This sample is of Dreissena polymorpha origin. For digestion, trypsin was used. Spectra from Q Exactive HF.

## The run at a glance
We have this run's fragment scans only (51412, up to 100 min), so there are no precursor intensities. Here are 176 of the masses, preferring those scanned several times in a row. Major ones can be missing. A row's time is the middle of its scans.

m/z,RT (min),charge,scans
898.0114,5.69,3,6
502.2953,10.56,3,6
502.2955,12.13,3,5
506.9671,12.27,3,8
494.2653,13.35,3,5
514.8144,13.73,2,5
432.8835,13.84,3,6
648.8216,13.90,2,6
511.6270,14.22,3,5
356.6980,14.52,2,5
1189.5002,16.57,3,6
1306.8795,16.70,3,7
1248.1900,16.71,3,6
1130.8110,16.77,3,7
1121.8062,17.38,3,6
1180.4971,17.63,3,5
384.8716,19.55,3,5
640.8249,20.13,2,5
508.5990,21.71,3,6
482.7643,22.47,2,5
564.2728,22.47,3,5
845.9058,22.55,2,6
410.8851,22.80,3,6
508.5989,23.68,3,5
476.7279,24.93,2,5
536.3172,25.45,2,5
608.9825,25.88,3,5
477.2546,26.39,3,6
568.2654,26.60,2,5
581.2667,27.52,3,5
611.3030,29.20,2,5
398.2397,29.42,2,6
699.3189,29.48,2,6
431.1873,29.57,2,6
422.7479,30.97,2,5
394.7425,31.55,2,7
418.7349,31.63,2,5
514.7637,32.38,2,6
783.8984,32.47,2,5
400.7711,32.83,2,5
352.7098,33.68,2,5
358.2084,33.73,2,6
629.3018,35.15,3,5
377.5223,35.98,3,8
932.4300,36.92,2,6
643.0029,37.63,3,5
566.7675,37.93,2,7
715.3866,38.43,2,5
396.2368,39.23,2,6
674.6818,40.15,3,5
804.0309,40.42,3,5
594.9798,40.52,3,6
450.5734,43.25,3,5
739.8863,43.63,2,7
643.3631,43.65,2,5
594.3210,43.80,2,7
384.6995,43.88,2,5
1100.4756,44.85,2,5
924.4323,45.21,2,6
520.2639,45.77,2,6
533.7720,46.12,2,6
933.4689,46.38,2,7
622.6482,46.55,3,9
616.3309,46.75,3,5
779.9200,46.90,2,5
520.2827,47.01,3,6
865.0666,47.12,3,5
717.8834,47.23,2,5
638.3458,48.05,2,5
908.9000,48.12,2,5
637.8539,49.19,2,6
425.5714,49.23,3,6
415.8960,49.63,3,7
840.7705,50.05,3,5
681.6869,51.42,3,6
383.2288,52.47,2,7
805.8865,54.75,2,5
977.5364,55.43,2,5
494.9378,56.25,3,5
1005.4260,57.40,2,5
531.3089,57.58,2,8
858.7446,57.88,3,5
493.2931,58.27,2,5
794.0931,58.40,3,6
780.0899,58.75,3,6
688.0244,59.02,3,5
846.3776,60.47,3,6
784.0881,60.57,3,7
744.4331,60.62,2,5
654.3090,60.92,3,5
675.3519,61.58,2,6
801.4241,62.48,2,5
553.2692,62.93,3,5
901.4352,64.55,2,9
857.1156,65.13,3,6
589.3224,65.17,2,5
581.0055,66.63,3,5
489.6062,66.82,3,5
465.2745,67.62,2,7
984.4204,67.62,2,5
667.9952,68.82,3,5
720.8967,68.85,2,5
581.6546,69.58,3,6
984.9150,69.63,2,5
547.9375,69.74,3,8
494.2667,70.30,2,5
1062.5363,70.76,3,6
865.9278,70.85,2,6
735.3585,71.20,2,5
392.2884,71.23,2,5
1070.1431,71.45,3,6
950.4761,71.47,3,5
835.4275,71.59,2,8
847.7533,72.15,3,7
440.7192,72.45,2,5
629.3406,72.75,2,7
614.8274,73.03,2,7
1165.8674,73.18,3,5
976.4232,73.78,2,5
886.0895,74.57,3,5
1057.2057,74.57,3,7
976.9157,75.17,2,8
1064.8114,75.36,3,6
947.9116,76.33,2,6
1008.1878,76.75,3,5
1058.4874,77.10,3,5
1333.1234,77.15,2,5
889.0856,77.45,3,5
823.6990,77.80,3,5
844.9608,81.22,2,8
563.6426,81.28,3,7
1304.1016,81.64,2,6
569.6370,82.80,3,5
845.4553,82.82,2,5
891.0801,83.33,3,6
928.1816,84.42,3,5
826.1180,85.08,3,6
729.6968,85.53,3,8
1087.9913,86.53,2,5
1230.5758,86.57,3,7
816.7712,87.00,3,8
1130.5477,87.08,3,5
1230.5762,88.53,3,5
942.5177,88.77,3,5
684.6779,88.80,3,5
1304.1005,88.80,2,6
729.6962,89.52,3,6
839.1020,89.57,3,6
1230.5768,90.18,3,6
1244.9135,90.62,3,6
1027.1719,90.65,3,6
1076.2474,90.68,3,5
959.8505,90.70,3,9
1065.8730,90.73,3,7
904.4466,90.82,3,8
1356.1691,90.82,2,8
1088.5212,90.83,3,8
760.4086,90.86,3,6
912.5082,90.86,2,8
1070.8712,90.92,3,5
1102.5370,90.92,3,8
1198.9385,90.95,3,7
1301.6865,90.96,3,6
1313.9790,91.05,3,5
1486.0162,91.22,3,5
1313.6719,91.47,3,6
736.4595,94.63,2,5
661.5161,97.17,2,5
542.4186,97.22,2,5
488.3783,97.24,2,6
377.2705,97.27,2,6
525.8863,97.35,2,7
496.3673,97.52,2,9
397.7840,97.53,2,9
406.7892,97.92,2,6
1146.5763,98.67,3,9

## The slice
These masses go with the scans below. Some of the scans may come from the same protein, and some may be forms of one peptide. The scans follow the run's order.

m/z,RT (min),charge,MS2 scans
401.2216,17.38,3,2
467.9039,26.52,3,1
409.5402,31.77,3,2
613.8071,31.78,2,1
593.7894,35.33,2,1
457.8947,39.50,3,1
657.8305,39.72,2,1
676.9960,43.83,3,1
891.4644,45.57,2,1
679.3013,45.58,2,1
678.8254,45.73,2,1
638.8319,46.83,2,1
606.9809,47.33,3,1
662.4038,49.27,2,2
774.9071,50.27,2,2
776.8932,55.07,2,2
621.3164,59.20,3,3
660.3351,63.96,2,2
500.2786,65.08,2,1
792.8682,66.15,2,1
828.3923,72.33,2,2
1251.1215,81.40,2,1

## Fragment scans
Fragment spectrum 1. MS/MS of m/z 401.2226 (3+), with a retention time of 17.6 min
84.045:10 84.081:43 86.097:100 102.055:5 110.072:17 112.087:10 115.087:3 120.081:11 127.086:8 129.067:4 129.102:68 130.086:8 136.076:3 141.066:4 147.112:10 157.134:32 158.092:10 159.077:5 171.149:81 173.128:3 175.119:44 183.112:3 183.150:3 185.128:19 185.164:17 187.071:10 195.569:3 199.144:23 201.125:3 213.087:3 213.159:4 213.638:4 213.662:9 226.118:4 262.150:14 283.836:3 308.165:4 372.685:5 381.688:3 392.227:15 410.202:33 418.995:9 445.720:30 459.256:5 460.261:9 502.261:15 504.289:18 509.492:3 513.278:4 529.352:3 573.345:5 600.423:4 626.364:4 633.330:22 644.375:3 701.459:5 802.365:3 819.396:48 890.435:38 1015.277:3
Match: VVLAGEENKSR
Confidence in the match: 99%
Protein: Protein kinase domain-containing protein (DPMN_067471, A0A9D4BTK8)
Peak assignments:
m/z 84.045: Imm-E-H2O
m/z 84.081: Imm-K-NH3
m/z 86.097: Imm-L/I
m/z 102.055: Imm-E
m/z 112.087: Imm-R-NH3
m/z 129.067: int(AG)
m/z 157.134: int(LA-CO)
m/z 158.092: y1-NH3
m/z 159.077: int(GE-CO)
m/z 171.149: a2
m/z 175.119: y1
m/z 185.128: int(LA)
m/z 185.164: int(VL-CO)
m/z 187.071: int(GE)
m/z 199.144: b2
m/z 213.159: int(VL)
m/z 262.150: y2
m/z 308.165: y5-H2O 2+
m/z 372.685: y6-H2O 2+
m/z 381.688: y6 2+
m/z 410.202: y7 2+
m/z 445.720: y8 2+
m/z 502.261: y9 2+
m/z 504.289: y4
m/z 633.330: y5
m/z 802.365: y7-NH3
m/z 819.396: y7
m/z 890.435: y8

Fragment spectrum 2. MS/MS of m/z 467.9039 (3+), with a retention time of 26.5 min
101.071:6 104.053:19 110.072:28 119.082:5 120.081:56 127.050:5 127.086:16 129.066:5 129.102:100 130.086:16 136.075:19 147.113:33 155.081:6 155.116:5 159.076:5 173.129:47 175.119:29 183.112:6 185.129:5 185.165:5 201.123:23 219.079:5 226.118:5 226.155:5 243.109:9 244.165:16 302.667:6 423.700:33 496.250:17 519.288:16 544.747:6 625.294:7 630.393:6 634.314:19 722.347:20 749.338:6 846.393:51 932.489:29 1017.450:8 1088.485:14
Match: LSIAGNPDDERSK
Confidence in the match: 99%
Protein: Protein kinase domain-containing protein (DPMN_067471, A0A9D4BTK8)
Peak assignments:
m/z 129.102: y1-H2O
m/z 130.086: y1-NH3
m/z 147.113: y1
m/z 173.129: a2
m/z 183.112: b2-H2O
m/z 201.123: b2
m/z 243.109: int(AGN)
m/z 423.700: y7 2+
m/z 519.288: y4
m/z 544.747: y10 2+
m/z 634.314: y5
m/z 749.338: y6
m/z 846.393: y7
m/z 1017.450: y9
m/z 1088.485: y10

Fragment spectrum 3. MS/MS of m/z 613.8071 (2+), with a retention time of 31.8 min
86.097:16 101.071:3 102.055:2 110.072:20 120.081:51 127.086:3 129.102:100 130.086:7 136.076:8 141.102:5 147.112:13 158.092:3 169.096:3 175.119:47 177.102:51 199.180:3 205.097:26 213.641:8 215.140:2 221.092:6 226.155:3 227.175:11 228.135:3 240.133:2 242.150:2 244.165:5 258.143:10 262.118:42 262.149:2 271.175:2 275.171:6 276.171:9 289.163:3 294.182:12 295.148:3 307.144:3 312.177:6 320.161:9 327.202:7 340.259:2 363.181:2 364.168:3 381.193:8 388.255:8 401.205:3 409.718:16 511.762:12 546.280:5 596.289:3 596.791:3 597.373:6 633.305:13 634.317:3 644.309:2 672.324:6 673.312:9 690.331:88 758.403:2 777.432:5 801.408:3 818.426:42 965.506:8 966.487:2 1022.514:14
Match: GFGFKGSSFHR
Confidence in the match: 99%
Protein: Peptidyl-prolyl cis-trans isomerase (DPMN_034982, A0A9D4RLG6)
Peak assignments:
m/z 110.072: Imm-H
m/z 120.081: Imm-F
m/z 158.092: y1-NH3
m/z 175.119: y1
m/z 177.102: a2
m/z 205.097: b2
m/z 262.118: b3
m/z 276.171: int(FK)
m/z 295.148: y2-NH3
m/z 312.177: y2
m/z 401.205: y7-NH3 2+
m/z 409.718: y7 2+
m/z 511.762: y9 2+
m/z 546.280: y4
m/z 633.305: y5
m/z 672.324: y6-H2O
m/z 690.331: y6
m/z 818.426: y7
m/z 1022.514: y9

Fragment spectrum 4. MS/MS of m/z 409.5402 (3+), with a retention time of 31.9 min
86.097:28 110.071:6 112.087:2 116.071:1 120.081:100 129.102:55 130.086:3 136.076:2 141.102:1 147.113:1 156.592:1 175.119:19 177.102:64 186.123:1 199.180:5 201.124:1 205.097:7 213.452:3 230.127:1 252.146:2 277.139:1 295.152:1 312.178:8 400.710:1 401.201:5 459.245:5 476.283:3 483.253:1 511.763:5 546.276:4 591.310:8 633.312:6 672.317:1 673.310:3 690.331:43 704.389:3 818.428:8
The same neutral mass as scan 3, at another charge and at about the same time. The peaks in common include scan 3's b2, y1, y2, y4, y5, y6, y7 and y9 2+.
Match: GFGFKGSSFHR
Confidence in the match: 99%
Protein: Peptidyl-prolyl cis-trans isomerase (DPMN_034982, A0A9D4RLG6)
Peak assignments:
m/z 110.071: Imm-H
m/z 112.087: Imm-R-NH3
m/z 120.081: Imm-F
m/z 156.592: y2 2+
m/z 175.119: y1
m/z 177.102: a2
m/z 186.123: int(KG)
m/z 205.097: b2
m/z 230.127: y3 2+
m/z 295.152: y2-NH3
m/z 312.178: y2
m/z 400.710: y7-H2O 2+
m/z 401.201: y7-NH3 2+
m/z 459.245: y3
m/z 483.253: y8 2+
m/z 511.763: y9 2+
m/z 546.276: y4
m/z 633.312: y5
m/z 672.317: y6-H2O
m/z 673.310: y6-NH3
m/z 690.331: y6
m/z 818.428: y7

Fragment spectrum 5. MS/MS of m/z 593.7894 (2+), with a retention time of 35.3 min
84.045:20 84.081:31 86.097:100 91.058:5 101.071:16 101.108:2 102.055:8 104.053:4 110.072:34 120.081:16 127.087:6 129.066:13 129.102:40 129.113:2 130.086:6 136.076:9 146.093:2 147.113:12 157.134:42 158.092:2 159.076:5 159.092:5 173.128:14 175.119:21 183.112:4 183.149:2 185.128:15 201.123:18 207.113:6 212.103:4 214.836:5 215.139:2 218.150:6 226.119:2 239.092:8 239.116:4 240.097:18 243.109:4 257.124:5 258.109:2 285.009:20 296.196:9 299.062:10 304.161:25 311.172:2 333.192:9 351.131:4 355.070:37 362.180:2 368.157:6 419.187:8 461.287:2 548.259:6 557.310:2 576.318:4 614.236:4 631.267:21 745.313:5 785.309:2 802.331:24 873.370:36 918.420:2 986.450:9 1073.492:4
Against scan 2, the neutral mass is about 215.13 Da lighter. The peaks in common include that scan's b2. Moved by the same mass: scan 2's y4 to 304.161 (y2 here), y5 to 419.187 (y3 here), y7 to 631.267 (y5 here), y9 to 802.331 (y7 here), y10 to 873.370 (y8 here).
Match: LSIAGNPDDER
Confidence in the match: 99%
Protein: Protein kinase domain-containing protein (DPMN_067471, A0A9D4BTK8)
Peak assignments:
m/z 84.045: Imm-E-H2O
m/z 86.097: Imm-L/I
m/z 102.055: Imm-E
m/z 129.113: Imm-R
m/z 158.092: y1-NH3
m/z 173.128: a2
m/z 175.119: y1
m/z 183.112: b2-H2O
m/z 201.123: b2
m/z 243.109: int(AGN)
m/z 296.196: b3-H2O
m/z 304.161: y2
m/z 419.187: y3
m/z 614.236: y5-NH3
m/z 631.267: y5
m/z 745.313: y6
m/z 785.309: y7-NH3
m/z 802.331: y7
m/z 873.370: y8
m/z 986.450: y9
m/z 1073.492: y10

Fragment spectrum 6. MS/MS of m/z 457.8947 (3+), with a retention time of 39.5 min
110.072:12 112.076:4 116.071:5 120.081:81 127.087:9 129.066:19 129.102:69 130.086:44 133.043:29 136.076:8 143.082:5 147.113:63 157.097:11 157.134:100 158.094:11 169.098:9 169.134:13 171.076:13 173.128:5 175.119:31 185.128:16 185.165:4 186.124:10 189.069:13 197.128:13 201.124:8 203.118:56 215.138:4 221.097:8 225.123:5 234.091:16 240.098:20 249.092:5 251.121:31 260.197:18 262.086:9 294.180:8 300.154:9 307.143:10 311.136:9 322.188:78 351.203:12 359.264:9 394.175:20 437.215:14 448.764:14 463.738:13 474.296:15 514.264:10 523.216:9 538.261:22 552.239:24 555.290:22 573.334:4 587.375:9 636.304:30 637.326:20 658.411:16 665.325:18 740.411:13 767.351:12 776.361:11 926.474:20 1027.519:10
Match: ALC(cam)TGEK(cam)GFGFK
Confidence in the match: 75%
Protein: Peptidyl-prolyl cis-trans isomerase (DPMN_034982, A0A9D4RLG6), if the peptide is right
Peak assignments:
m/z 120.081: Imm-F
m/z 129.102: y1-H2O
m/z 130.086: y1-NH3
m/z 133.043: Imm-C(cam)
m/z 147.113: y1
m/z 157.134: a2
m/z 185.128: b2
m/z 294.180: y2
m/z 351.203: y3
m/z 463.738: y8 2+
m/z 514.264: y9 2+
m/z 538.261: y5-NH3
m/z 555.290: y5
m/z 740.411: y6
m/z 926.474: y8
m/z 1027.519: y9

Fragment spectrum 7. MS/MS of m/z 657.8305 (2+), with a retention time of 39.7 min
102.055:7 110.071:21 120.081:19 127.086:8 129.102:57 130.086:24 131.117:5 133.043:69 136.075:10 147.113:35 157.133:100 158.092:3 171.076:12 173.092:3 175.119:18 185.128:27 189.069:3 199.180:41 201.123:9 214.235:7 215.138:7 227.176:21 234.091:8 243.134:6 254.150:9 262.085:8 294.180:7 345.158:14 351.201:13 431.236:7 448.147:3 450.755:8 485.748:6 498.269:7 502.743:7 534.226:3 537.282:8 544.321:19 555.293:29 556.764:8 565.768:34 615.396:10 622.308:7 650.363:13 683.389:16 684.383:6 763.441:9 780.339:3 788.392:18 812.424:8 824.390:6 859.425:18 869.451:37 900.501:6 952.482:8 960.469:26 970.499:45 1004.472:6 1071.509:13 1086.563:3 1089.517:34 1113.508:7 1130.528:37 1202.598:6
Match: ALC(cam)TGEKGFGFK
Confidence in the match: 99%
Protein: Peptidyl-prolyl cis-trans isomerase (DPMN_034982, A0A9D4RLG6)
Peak assignments:
m/z 102.055: Imm-E
m/z 120.081: Imm-F
m/z 129.102: y1-H2O
m/z 130.086: y1-NH3
m/z 133.043: Imm-C(cam)
m/z 147.113: y1
m/z 157.133: a2
m/z 185.128: b2
m/z 234.091: int(C(cam)T-CO)
m/z 262.085: int(C(cam)T)
m/z 294.180: y2
m/z 345.158: b3
m/z 351.201: y3
m/z 448.147: int(C(cam)TGE)
m/z 485.748: y9 2+
m/z 498.269: y4
m/z 555.293: y5
m/z 556.764: y10-H2O 2+
m/z 565.768: y10 2+
m/z 622.308: y11 2+
m/z 683.389: y6
m/z 812.424: y7
m/z 869.451: y8
m/z 952.482: y9-H2O
m/z 970.499: y9
m/z 1113.508: y10-NH3
m/z 1130.528: y10
Probably mixed in: EVGEHLVNVYR [z=2] - y1 175.119, y5 650.363, y6 763.441, y7 900.501, y9 1086.563

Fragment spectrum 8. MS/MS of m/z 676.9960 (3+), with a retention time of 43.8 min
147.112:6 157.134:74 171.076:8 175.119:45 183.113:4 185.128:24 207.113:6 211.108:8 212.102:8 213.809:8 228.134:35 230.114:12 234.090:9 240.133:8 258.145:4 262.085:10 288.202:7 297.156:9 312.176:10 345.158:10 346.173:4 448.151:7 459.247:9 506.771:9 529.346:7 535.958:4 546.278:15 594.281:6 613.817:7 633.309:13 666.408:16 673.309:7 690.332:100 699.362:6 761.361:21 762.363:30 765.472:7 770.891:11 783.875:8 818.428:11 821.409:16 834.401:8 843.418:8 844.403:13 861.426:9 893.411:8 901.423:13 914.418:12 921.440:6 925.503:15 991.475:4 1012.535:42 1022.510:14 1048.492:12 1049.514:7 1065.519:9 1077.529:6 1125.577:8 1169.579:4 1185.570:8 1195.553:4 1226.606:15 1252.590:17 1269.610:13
Compared with scan 3, the neutral mass is about 802.37 Da heavier. Shared peaks include scan 3's y1, y2, y4, y5, y6, y7 and y9.
Match: (carb)-ALC(cam)TGEKGFGFKGSSFHR
Confidence in the match: 75%
Protein: Peptidyl-prolyl cis-trans isomerase (DPMN_034982, A0A9D4RLG6), if the peptide is right
Peak assignments:
m/z 175.119: y1
m/z 228.134: b2
m/z 234.090: int(C(cam)T-CO)
m/z 240.133: int(EK-H2O)
m/z 258.145: int(EK)
m/z 262.085: int(C(cam)T)
m/z 312.176: y2
m/z 448.151: int(C(cam)TGE)
m/z 459.247: y3
m/z 546.278: y4
m/z 633.309: y5
m/z 673.309: y6-NH3
m/z 690.332: y6
m/z 770.891: y14 2+
m/z 818.428: y7
m/z 821.409: y15 2+
m/z 901.423: y16 2+
m/z 1022.510: y9
m/z 1169.579: y10
m/z 1226.606: y11

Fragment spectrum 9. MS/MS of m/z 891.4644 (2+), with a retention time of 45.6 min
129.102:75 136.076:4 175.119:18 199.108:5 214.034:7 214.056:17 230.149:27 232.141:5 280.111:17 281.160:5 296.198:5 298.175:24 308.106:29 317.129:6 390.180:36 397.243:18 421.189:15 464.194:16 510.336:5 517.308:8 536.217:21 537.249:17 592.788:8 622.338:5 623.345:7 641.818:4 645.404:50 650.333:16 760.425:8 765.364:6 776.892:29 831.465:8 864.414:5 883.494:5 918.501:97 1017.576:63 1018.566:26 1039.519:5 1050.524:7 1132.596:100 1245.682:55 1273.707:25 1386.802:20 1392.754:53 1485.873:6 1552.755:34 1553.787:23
Match: TKC(cam)FLDVSADKTALGR
Confidence in the match: 99%
Protein: Peptidyl-prolyl cis-trans isomerase (DPMN_034982, A0A9D4RLG6)
Peak assignments:
m/z 175.119: y1
m/z 230.149: b2
m/z 232.141: y2
m/z 280.111: int(C(cam)F-CO)
m/z 308.106: int(C(cam)F)
m/z 390.180: b3
m/z 421.189: int(C(cam)FL)
m/z 517.308: y5
m/z 536.217: int(C(cam)FLD)
m/z 537.249: b4
m/z 622.338: a5
m/z 623.345: y12 2+
m/z 645.404: y6
m/z 650.333: b5
m/z 760.425: y7
m/z 765.364: b6
m/z 776.892: y14 2+
m/z 831.465: y8
m/z 918.501: y9
m/z 1017.576: y10
m/z 1132.596: y11
m/z 1245.682: y12
m/z 1392.754: y13

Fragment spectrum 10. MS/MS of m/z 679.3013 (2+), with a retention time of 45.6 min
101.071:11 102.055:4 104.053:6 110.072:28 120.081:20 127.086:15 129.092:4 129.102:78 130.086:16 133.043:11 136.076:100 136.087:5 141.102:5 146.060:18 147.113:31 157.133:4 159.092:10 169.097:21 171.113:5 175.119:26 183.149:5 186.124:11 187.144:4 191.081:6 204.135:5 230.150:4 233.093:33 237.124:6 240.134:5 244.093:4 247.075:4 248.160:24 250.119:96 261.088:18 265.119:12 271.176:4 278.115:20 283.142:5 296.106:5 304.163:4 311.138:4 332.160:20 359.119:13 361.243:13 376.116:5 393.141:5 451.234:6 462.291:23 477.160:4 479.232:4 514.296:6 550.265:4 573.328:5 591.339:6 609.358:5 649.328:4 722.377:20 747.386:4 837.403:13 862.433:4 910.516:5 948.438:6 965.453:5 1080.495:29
Match: NYDQDMETLTK
Confidence in the match: 99%
Protein: Protein kinase domain-containing protein (DPMN_067471, A0A9D4BTK8)
Peak assignments:
m/z 101.071: Imm-Q
m/z 102.055: Imm-E
m/z 104.053: Imm-M
m/z 129.102: y1-H2O
m/z 130.086: y1-NH3
m/z 136.076: Imm-Y
m/z 147.113: y1
m/z 230.150: y2-H2O
m/z 244.093: int(DQ)
m/z 247.075: int(DM)
m/z 248.160: y2
m/z 250.119: a2
m/z 261.088: b2-NH3
m/z 278.115: b2
m/z 359.119: int(DQD)
m/z 361.243: y3
m/z 376.116: b3-NH3
m/z 393.141: b3
m/z 462.291: y4
m/z 573.328: y5-H2O
m/z 591.339: y5
m/z 722.377: y6
m/z 837.403: y7
m/z 948.438: y8-NH3
m/z 965.453: y8
m/z 1080.495: y9

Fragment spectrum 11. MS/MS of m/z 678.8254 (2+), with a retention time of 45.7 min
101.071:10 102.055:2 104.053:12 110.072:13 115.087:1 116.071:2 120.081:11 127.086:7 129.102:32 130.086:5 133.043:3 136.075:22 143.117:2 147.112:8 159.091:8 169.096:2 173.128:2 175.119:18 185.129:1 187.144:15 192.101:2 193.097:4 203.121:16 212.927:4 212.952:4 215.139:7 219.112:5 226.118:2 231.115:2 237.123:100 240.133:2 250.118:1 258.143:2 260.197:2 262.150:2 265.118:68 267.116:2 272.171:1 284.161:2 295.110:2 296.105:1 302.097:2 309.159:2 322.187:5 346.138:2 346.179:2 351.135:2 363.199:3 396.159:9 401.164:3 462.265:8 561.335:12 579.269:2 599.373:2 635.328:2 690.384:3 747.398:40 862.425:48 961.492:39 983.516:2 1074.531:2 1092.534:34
Match: TYMVDGEVVTSR
Confidence in the match: 99%
Protein: Protein kinase domain-containing protein (DPMN_067471, A0A9D4BTK8)
Peak assignments:
m/z 102.055: Imm-E
m/z 104.053: Imm-M
m/z 136.075: Imm-Y
m/z 175.119: y1
m/z 203.121: int(MV-CO)
m/z 231.115: int(MV)
m/z 237.123: a2
m/z 262.150: y2
m/z 265.118: b2
m/z 267.116: int(YM-CO)
m/z 295.110: int(YM)
m/z 302.097: int(DGE)
m/z 363.199: y3
m/z 396.159: b3
m/z 401.164: int(VDGE)
m/z 462.265: y4
m/z 561.335: y5
m/z 690.384: y6
m/z 747.398: y7
m/z 862.425: y8
m/z 961.492: y9
m/z 1074.531: y10-H2O
m/z 1092.534: y10

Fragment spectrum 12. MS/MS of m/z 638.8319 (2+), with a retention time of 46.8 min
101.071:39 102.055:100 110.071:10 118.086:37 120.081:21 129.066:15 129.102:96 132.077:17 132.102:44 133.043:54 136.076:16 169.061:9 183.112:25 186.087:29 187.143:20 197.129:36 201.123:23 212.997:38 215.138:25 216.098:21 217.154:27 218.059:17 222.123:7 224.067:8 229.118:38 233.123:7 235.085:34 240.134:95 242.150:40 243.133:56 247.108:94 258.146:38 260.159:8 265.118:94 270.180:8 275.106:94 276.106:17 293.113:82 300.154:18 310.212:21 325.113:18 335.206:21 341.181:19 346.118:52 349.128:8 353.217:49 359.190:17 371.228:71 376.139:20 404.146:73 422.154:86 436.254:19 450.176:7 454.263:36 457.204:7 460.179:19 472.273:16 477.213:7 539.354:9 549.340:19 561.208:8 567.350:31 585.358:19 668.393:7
Match: EKITITNC(cam)GQL
Confidence in the match: 99%
Protein: Peptidyl-prolyl cis-trans isomerase (DPMN_034982, A0A9D4RLG6)
Peak assignments:
m/z 101.071: Imm-Q
m/z 102.055: a1
m/z 132.102: y1
m/z 133.043: Imm-C(cam)
m/z 240.134: b2-H2O
m/z 242.150: y2-H2O
m/z 243.133: y2-NH3
m/z 258.146: b2
m/z 260.159: y2
m/z 300.154: y3-NH3
m/z 346.118: int(C(cam)GQ)
m/z 353.217: b3-H2O
m/z 371.228: b3
m/z 454.263: b4-H2O
m/z 460.179: y4-NH3
m/z 472.273: b4
m/z 477.213: y4
m/z 567.350: b5-H2O
m/z 585.358: b5
m/z 668.393: b6-H2O

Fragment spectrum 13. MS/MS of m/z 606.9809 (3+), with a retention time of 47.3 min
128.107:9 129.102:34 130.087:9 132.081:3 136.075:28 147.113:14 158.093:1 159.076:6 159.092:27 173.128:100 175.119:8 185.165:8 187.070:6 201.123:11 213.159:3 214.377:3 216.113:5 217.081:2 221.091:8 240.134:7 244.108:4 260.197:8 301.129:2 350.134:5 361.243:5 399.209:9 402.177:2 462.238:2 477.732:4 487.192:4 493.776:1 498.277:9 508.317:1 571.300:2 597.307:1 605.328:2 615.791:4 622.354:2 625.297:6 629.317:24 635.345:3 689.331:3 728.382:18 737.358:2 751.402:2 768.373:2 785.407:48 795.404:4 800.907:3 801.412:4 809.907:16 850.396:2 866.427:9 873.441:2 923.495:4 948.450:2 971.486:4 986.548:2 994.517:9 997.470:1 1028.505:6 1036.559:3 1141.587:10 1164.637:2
Match: SIYGEKFKDENFTLK
Confidence in the match: 99%
Protein: Peptidyl-prolyl cis-trans isomerase (DPMN_034982, A0A9D4RLG6)
Peak assignments:
m/z 129.102: y1-H2O
m/z 130.087: y1-NH3
m/z 136.075: Imm-Y
m/z 147.113: y1
m/z 173.128: a2
m/z 201.123: b2
m/z 221.091: int(YG)
m/z 260.197: y2
m/z 350.134: int(YGE)
m/z 361.243: y3
m/z 462.238: int(GEKF)
m/z 508.317: y4
m/z 571.300: y9 2+
m/z 605.328: y5-NH3
m/z 622.354: y5
m/z 635.345: y10 2+
m/z 728.382: y12 2+
m/z 751.402: y6
m/z 800.907: y13-H2O 2+
m/z 801.412: y13-H2O 2+ M+1
m/z 809.907: y13 2+
m/z 866.427: y7
m/z 994.517: y8
m/z 1141.587: y9
Probably mixed in: DAGWGVMVSHR [z=2] - y1 175.119, b2 187.070, y3 399.209, b5 487.192, y4 498.277, y5 629.317, y7 785.407, y8 971.486, y9 1028.505

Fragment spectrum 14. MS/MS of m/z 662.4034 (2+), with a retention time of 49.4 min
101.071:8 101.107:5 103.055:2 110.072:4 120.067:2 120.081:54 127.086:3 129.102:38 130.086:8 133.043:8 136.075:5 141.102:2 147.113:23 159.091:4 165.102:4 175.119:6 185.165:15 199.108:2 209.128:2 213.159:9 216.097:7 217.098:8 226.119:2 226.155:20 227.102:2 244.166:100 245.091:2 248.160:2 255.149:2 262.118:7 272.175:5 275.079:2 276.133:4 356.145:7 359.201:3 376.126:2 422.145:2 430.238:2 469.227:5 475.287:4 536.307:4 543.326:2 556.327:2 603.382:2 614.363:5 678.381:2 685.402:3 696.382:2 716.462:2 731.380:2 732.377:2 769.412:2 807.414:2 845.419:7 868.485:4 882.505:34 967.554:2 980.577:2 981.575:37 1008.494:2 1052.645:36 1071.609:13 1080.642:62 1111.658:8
Match: IVVELRGDVVPK
Confidence in the match: 95%
Protein: Peptidyl-prolyl cis-trans isomerase (DPMN_034982, A0A9D4RLG6)
Peak assignments:
m/z 101.107: Imm-K
m/z 129.102: y1-H2O
m/z 130.086: y1-NH3
m/z 147.113: y1
m/z 185.165: a2
m/z 213.159: b2
m/z 226.155: y2-H2O
m/z 244.166: y2
m/z 556.327: y10 2+
m/z 882.505: b8
m/z 981.575: b9
m/z 1052.645: a10
m/z 1080.642: b10

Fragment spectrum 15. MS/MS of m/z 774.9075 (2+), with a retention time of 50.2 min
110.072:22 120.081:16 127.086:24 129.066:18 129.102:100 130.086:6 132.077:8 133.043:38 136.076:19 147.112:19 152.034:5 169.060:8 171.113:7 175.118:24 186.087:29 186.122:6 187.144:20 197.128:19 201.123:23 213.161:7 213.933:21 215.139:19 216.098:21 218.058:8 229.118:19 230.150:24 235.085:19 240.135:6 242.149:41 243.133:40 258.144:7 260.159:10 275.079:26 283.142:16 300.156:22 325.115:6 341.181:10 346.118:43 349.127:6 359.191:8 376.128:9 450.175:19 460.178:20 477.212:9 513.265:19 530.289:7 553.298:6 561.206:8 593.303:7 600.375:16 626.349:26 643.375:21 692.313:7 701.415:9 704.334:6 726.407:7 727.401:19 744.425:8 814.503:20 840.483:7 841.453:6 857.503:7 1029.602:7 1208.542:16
Compared with scan 12, the neutral mass is about 272.15 Da heavier. Shared peaks include that scan's y2 and y4. Shifted by that mass: that scan's b2 to 530.289 (b4 here), b3 to 643.375 (b5 here), b4 to 744.425 (b6 here), b5 to 857.503 (b7 here).
Match: TKEK(carb)ITITNC(cam)GQL
Confidence in the match: 90%
Protein: Peptidyl-prolyl cis-trans isomerase (DPMN_034982, A0A9D4RLG6)
Peak assignments:
m/z 133.043: Imm-C(cam)
m/z 230.150: b2
m/z 242.149: y2-H2O
m/z 243.133: y2-NH3
m/z 260.159: y2
m/z 300.156: y3-NH3
m/z 341.181: b3-H2O
m/z 346.118: int(C(cam)GQ)
m/z 359.191: b3
m/z 376.128: int(TNC(cam))
m/z 460.178: y4-NH3
m/z 477.212: y4
m/z 513.265: b4-NH3
m/z 530.289: b4
m/z 626.349: b5-NH3
m/z 643.375: b5
m/z 692.313: y6
m/z 726.407: b6-H2O
m/z 727.401: b6-NH3
m/z 744.425: b6
m/z 840.483: b7-NH3
m/z 857.503: b7

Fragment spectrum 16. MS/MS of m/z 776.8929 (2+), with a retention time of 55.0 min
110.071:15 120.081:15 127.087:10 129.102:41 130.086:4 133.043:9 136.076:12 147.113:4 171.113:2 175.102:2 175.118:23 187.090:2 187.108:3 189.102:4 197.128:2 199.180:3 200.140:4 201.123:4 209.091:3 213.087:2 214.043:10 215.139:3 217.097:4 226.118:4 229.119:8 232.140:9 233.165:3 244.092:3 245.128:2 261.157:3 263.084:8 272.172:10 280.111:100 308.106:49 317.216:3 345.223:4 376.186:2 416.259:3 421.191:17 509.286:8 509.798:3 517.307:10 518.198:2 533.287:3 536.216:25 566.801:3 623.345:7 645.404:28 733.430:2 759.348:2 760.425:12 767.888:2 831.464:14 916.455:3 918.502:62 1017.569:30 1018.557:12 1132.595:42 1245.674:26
Compared with scan 9, the neutral mass is about 229.14 Da lighter. The peaks in common include scan 9's y6, y7, y8, y9, y10, y11, y12 and y12 2+. Moved by the same mass: scan 9's b4 to 308.106 (b2 here), b5 to 421.191 (b3 here), b6 to 536.216 (b4 here).
Match: C(cam)FLDVSADKTALGR
Confidence in the match: 99%
Protein: Peptidyl-prolyl cis-trans isomerase (DPMN_034982, A0A9D4RLG6)
Peak assignments:
m/z 120.081: Imm-F
m/z 133.043: a1
m/z 171.113: int(LG)
m/z 175.118: y1
m/z 187.108: int(VS)
m/z 201.123: int(LD-CO)
m/z 229.119: int(LD)
m/z 232.140: y2
m/z 233.165: int(FL-CO)
m/z 261.157: int(FL)
m/z 280.111: a2
m/z 308.106: b2
m/z 345.223: y3
m/z 376.186: int(FLD)
m/z 416.259: y4
m/z 421.191: b3
m/z 509.286: y10 2+
m/z 517.307: y5
m/z 518.198: b4-H2O
m/z 536.216: b4
m/z 566.801: y11 2+
m/z 623.345: y12 2+
m/z 645.404: y6
m/z 760.425: y7
m/z 767.888: precursor-H2O 2+
m/z 831.464: y8
m/z 918.502: y9
m/z 1017.569: y10
m/z 1132.595: y11
m/z 1245.674: y12

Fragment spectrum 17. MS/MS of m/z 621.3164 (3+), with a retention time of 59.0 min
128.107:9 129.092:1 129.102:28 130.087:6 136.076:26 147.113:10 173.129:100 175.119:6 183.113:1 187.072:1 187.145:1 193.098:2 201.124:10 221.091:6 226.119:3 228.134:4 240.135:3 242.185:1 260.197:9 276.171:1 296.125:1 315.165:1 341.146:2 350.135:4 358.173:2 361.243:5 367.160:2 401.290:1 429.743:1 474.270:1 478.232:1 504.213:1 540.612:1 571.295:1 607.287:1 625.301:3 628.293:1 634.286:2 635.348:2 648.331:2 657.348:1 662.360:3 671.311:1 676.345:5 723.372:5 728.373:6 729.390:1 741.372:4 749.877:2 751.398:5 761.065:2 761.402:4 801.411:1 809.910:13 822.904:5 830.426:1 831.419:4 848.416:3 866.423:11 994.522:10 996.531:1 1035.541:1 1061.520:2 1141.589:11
Against scan 13, the neutral mass is about 43.01 Da heavier. Shared peaks include that scan's y6, y7, y8, y9, y9 2+, y10 2+, y12 2+ and y13 2+.
Match: (carb)-SIYGEKFKDENFTLK
Confidence in the match: 60%
Other contenders: SIYGEK(carb)FKDENFTLK (20%)
Protein: Peptidyl-prolyl cis-trans isomerase (DPMN_034982, A0A9D4RLG6), if the peptide is right
Peak assignments, taking the likeliest candidate:
m/z 129.102: y1-H2O
m/z 130.087: y1-NH3
m/z 136.076: Imm-Y
m/z 147.113: y1
m/z 226.119: b2-H2O
m/z 242.185: y2-H2O
m/z 260.197: y2
m/z 315.165: int(GEK)
m/z 350.135: int(YGE)
m/z 361.243: y3
m/z 478.232: int(YGEK)
m/z 571.295: y9 2+
m/z 635.348: y10 2+
m/z 728.373: y12 2+
m/z 751.398: y6
m/z 809.910: y13 2+
m/z 848.416: y7-H2O
m/z 866.423: y7
m/z 994.522: y8
m/z 1141.589: y9

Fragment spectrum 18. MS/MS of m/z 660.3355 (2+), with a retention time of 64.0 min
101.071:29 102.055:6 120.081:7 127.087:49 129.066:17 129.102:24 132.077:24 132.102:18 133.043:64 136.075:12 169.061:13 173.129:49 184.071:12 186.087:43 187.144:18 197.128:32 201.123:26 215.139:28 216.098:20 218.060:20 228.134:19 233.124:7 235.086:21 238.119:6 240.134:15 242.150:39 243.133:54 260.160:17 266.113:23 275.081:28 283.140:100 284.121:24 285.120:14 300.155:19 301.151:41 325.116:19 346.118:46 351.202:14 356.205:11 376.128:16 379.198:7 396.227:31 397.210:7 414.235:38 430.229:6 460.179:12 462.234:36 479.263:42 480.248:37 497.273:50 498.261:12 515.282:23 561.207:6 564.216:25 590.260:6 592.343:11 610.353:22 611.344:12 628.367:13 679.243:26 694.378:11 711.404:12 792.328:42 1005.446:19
Relative to scan 12, this peptide measures about 43.01 Da heavier. Recurring here: scan 12's y1 and y2. Shifted by that mass: scan 12's b2 to 301.151, b3 to 414.235, b4 to 515.282, b5 to 628.367.
Match: EK(carb)ITITNC(cam)GQL
Confidence in the match: 55%
Other contenders: (carb)-EKITITNC(cam)GQL (35%)
Protein: Peptidyl-prolyl cis-trans isomerase (DPMN_034982, A0A9D4RLG6)
Peak assignments, taking the likeliest candidate:
m/z 101.071: Imm-Q
m/z 102.055: a1
m/z 132.102: y1
m/z 133.043: Imm-C(cam)
m/z 242.150: y2-H2O
m/z 243.133: y2-NH3
m/z 260.160: y2
m/z 283.140: b2-H2O
m/z 284.121: b2-NH3
m/z 300.155: y3-NH3
m/z 301.151: b2
m/z 346.118: int(C(cam)GQ)
m/z 356.205: b6-H2O 2+
m/z 376.128: int(TNC(cam))
m/z 396.227: b3-H2O
m/z 397.210: b3-NH3
m/z 414.235: b3
m/z 430.229: int(TITN)
m/z 497.273: b4-H2O
m/z 498.261: b4-NH3
m/z 515.282: b4
m/z 610.353: b5-H2O
m/z 611.344: b5-NH3
m/z 628.367: b5
m/z 711.404: b6-H2O

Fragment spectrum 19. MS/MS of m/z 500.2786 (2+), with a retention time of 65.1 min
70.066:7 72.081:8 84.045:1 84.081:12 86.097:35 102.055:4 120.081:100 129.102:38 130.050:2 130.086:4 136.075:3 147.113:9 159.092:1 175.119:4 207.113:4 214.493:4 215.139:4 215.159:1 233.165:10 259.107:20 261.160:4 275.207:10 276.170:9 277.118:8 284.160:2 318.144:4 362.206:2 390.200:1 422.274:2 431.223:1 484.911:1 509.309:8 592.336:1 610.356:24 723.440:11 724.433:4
Match: (ac)-SFLTSFKK
Confidence in the match: 99%
Protein: Protein kinase domain-containing protein (DPMN_067471, A0A9D4BTK8)
Peak assignments:
m/z 84.081: Imm-K-NH3
m/z 86.097: Imm-L/I
m/z 102.055: a1
m/z 120.081: Imm-F
m/z 129.102: y1-H2O
m/z 130.050: b1
m/z 130.086: y1-NH3
m/z 147.113: y1
m/z 215.139: int(LT)
m/z 233.165: int(FL-CO)
m/z 259.107: b2-H2O
m/z 261.160: int(FL)
m/z 275.207: y2
m/z 276.170: int(FK)
m/z 277.118: b2
m/z 362.206: a3
m/z 390.200: b3
m/z 422.274: y3
m/z 509.309: y4
m/z 610.356: y5
m/z 723.440: y6

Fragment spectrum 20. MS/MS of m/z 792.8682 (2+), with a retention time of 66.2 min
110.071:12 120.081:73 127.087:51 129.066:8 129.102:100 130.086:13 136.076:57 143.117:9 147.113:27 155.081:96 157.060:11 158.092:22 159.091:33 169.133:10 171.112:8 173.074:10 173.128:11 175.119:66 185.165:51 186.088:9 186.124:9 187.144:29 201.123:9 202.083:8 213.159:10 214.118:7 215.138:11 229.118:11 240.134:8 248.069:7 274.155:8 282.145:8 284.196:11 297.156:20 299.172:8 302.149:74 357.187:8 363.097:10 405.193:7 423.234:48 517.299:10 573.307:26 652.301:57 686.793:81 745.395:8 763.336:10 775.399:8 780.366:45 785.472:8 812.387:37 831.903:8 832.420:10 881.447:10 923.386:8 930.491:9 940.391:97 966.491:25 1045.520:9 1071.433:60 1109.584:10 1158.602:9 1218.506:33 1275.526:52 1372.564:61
Match: VIPGFMC(cam)QGGDFTR
Confidence in the match: 99%
Protein: a variant or close relative of Peptidyl-prolyl cis-trans isomerase (DPMN_034982, A0A9D4RLG6)
Peak assignments:
m/z 120.081: Imm-F
m/z 127.087: int(PG-CO)
m/z 155.081: int(PG)
m/z 158.092: y1-NH3
m/z 175.119: y1
m/z 185.165: a2
m/z 186.088: int(QG)
m/z 213.159: b2
m/z 302.149: int(PGF)
m/z 423.234: y3
m/z 652.301: y6
m/z 686.793: y12 2+
m/z 763.336: y7-NH3
m/z 780.366: y7
m/z 940.391: y8
m/z 1071.433: y9
m/z 1218.506: y10
m/z 1275.526: y11
m/z 1372.564: y12

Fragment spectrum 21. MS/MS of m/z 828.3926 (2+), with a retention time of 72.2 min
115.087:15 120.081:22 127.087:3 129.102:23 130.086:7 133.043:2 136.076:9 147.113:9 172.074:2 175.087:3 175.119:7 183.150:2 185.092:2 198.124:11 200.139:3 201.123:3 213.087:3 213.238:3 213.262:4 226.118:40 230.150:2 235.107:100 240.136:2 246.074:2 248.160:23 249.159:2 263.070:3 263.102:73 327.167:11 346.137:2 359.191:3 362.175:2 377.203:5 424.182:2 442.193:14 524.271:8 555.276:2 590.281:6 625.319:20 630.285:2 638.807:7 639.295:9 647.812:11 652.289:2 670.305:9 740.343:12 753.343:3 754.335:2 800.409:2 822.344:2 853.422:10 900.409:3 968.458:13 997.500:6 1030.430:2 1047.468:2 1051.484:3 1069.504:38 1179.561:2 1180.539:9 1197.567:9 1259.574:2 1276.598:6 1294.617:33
Match: DFVPQTDLDTFETK
Confidence in the match: 99%
Protein: Protein kinase domain-containing protein (DPMN_067471, A0A9D4BTK8)
Peak assignments:
m/z 120.081: Imm-F
m/z 129.102: y1-H2O
m/z 130.086: y1-NH3
m/z 147.113: y1
m/z 198.124: int(PQ-CO)
m/z 226.118: int(PQ)
m/z 230.150: y2-H2O
m/z 235.107: a2
m/z 248.160: y2
m/z 263.102: b2
m/z 327.167: int(PQT)
m/z 359.191: y3-H2O
m/z 377.203: y3
m/z 442.193: int(PQTD)
m/z 524.271: y4
m/z 555.276: int(PQTDL)
m/z 590.281: y10-H2O 2+
m/z 625.319: y5
m/z 638.807: y11-H2O 2+
m/z 639.295: y11-NH3 2+
m/z 647.812: y11 2+
m/z 670.305: int(PQTDLD)
m/z 740.343: y6
m/z 968.458: y8
m/z 1069.504: y9
m/z 1179.561: y10-H2O
m/z 1180.539: y10-NH3
m/z 1197.567: y10
m/z 1276.598: y11-H2O
m/z 1294.617: y11

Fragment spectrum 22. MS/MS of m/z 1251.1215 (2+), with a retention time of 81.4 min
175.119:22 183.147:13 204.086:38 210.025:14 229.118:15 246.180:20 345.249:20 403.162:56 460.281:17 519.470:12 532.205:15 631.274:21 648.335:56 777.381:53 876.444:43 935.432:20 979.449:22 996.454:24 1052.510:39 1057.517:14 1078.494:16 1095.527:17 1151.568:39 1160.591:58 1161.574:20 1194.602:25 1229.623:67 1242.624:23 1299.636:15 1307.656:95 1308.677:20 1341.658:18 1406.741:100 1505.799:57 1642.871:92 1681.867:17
Match: TDWLDGK(carb)HVVFGQVVEGMDVVK
Confidence in the match: 90%
Protein: Peptidyl-prolyl cis-trans isomerase (DPMN_034982, A0A9D4RLG6)
Peak assignments:
m/z 229.118: int(LD)
m/z 246.180: y2
m/z 345.249: y3
m/z 403.162: b3
m/z 460.281: y4
m/z 631.274: b5
m/z 648.335: y6
m/z 777.381: y7
m/z 876.444: y8
m/z 996.454: b8
m/z 1078.494: b9-NH3
m/z 1095.527: b9
m/z 1160.591: y11
m/z 1194.602: b10
m/z 1242.624: precursor-NH3 2+
m/z 1307.656: y12
m/z 1341.658: b11
m/z 1406.741: y13
m/z 1505.799: y14
m/z 1642.871: y15

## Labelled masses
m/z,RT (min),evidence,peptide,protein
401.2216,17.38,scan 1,VVLAGEENKSR,Protein kinase domain-containing protein (A0A9D4BTK8)
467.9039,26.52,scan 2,LSIAGNPDDERSK,Protein kinase domain-containing protein (A0A9D4BTK8)
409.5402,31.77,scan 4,GFGFKGSSFHR,Peptidyl-prolyl cis-trans isomerase (A0A9D4RLG6)
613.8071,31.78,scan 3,GFGFKGSSFHR,Peptidyl-prolyl cis-trans isomerase (A0A9D4RLG6)
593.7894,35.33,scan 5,LSIAGNPDDER,Protein kinase domain-containing protein (A0A9D4BTK8)
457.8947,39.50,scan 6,ALC(cam)TGEK(cam)GFGFK (uncertain),"Peptidyl-prolyl cis-trans isomerase (A0A9D4RLG6), if the peptide is right"
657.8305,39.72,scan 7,ALC(cam)TGEKGFGFK,Peptidyl-prolyl cis-trans isomerase (A0A9D4RLG6)
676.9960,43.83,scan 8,(carb)-ALC(cam)TGEKGFGFKGSSFHR (uncertain),"Peptidyl-prolyl cis-trans isomerase (A0A9D4RLG6), if the peptide is right"
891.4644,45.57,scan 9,TKC(cam)FLDVSADKTALGR,Peptidyl-prolyl cis-trans isomerase (A0A9D4RLG6)
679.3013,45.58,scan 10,NYDQDMETLTK,Protein kinase domain-containing protein (A0A9D4BTK8)
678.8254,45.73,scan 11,TYMVDGEVVTSR,Protein kinase domain-containing protein (A0A9D4BTK8)
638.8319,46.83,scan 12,EKITITNC(cam)GQL,Peptidyl-prolyl cis-trans isomerase (A0A9D4RLG6)
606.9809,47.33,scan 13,SIYGEKFKDENFTLK,Peptidyl-prolyl cis-trans isomerase (A0A9D4RLG6)
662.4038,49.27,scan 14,IVVELRGDVVPK,Peptidyl-prolyl cis-trans isomerase (A0A9D4RLG6)
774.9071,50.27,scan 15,TKEK(carb)ITITNC(cam)GQL,Peptidyl-prolyl cis-trans isomerase (A0A9D4RLG6)
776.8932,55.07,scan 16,C(cam)FLDVSADKTALGR,Peptidyl-prolyl cis-trans isomerase (A0A9D4RLG6)
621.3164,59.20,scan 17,(carb)-SIYGEKFKDENFTLK (uncertain),"Peptidyl-prolyl cis-trans isomerase (A0A9D4RLG6), if the peptide is right"
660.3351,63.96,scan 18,EK(carb)ITITNC(cam)GQL (site uncertain),Peptidyl-prolyl cis-trans isomerase (A0A9D4RLG6)
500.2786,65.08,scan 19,(ac)-SFLTSFKK,Protein kinase domain-containing protein (A0A9D4BTK8)
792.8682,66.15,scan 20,VIPGFMC(cam)QGGDFTR,a variant or close relative of Peptidyl-prolyl cis-trans isomerase (A0A9D4RLG6)
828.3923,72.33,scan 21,DFVPQTDLDTFETK,Protein kinase domain-containing protein (A0A9D4BTK8)
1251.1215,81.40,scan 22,TDWLDGK(carb)HVVFGQVVEGMDVVK,Peptidyl-prolyl cis-trans isomerase (A0A9D4RLG6)

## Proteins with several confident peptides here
- Scans 1, 2, 5, 10, 11, 19 and 21: 7 peptides of Protein kinase domain-containing protein (DPMN_067471, A0A9D4BTK8). These scans cover residues 2-9, 791-804, 876-887, 891-901, 953-963 and 1172-1184 of its 1267 residues.
- Scans 3, 4, 7, 9, 12, 13, 14, 15, 16, 18, 20 and 22: 10 peptides of Peptidyl-prolyl cis-trans isomerase (DPMN_034982, A0A9D4RLG6) or of its close relatives. Scans 6, 8 and 17 may belong here too.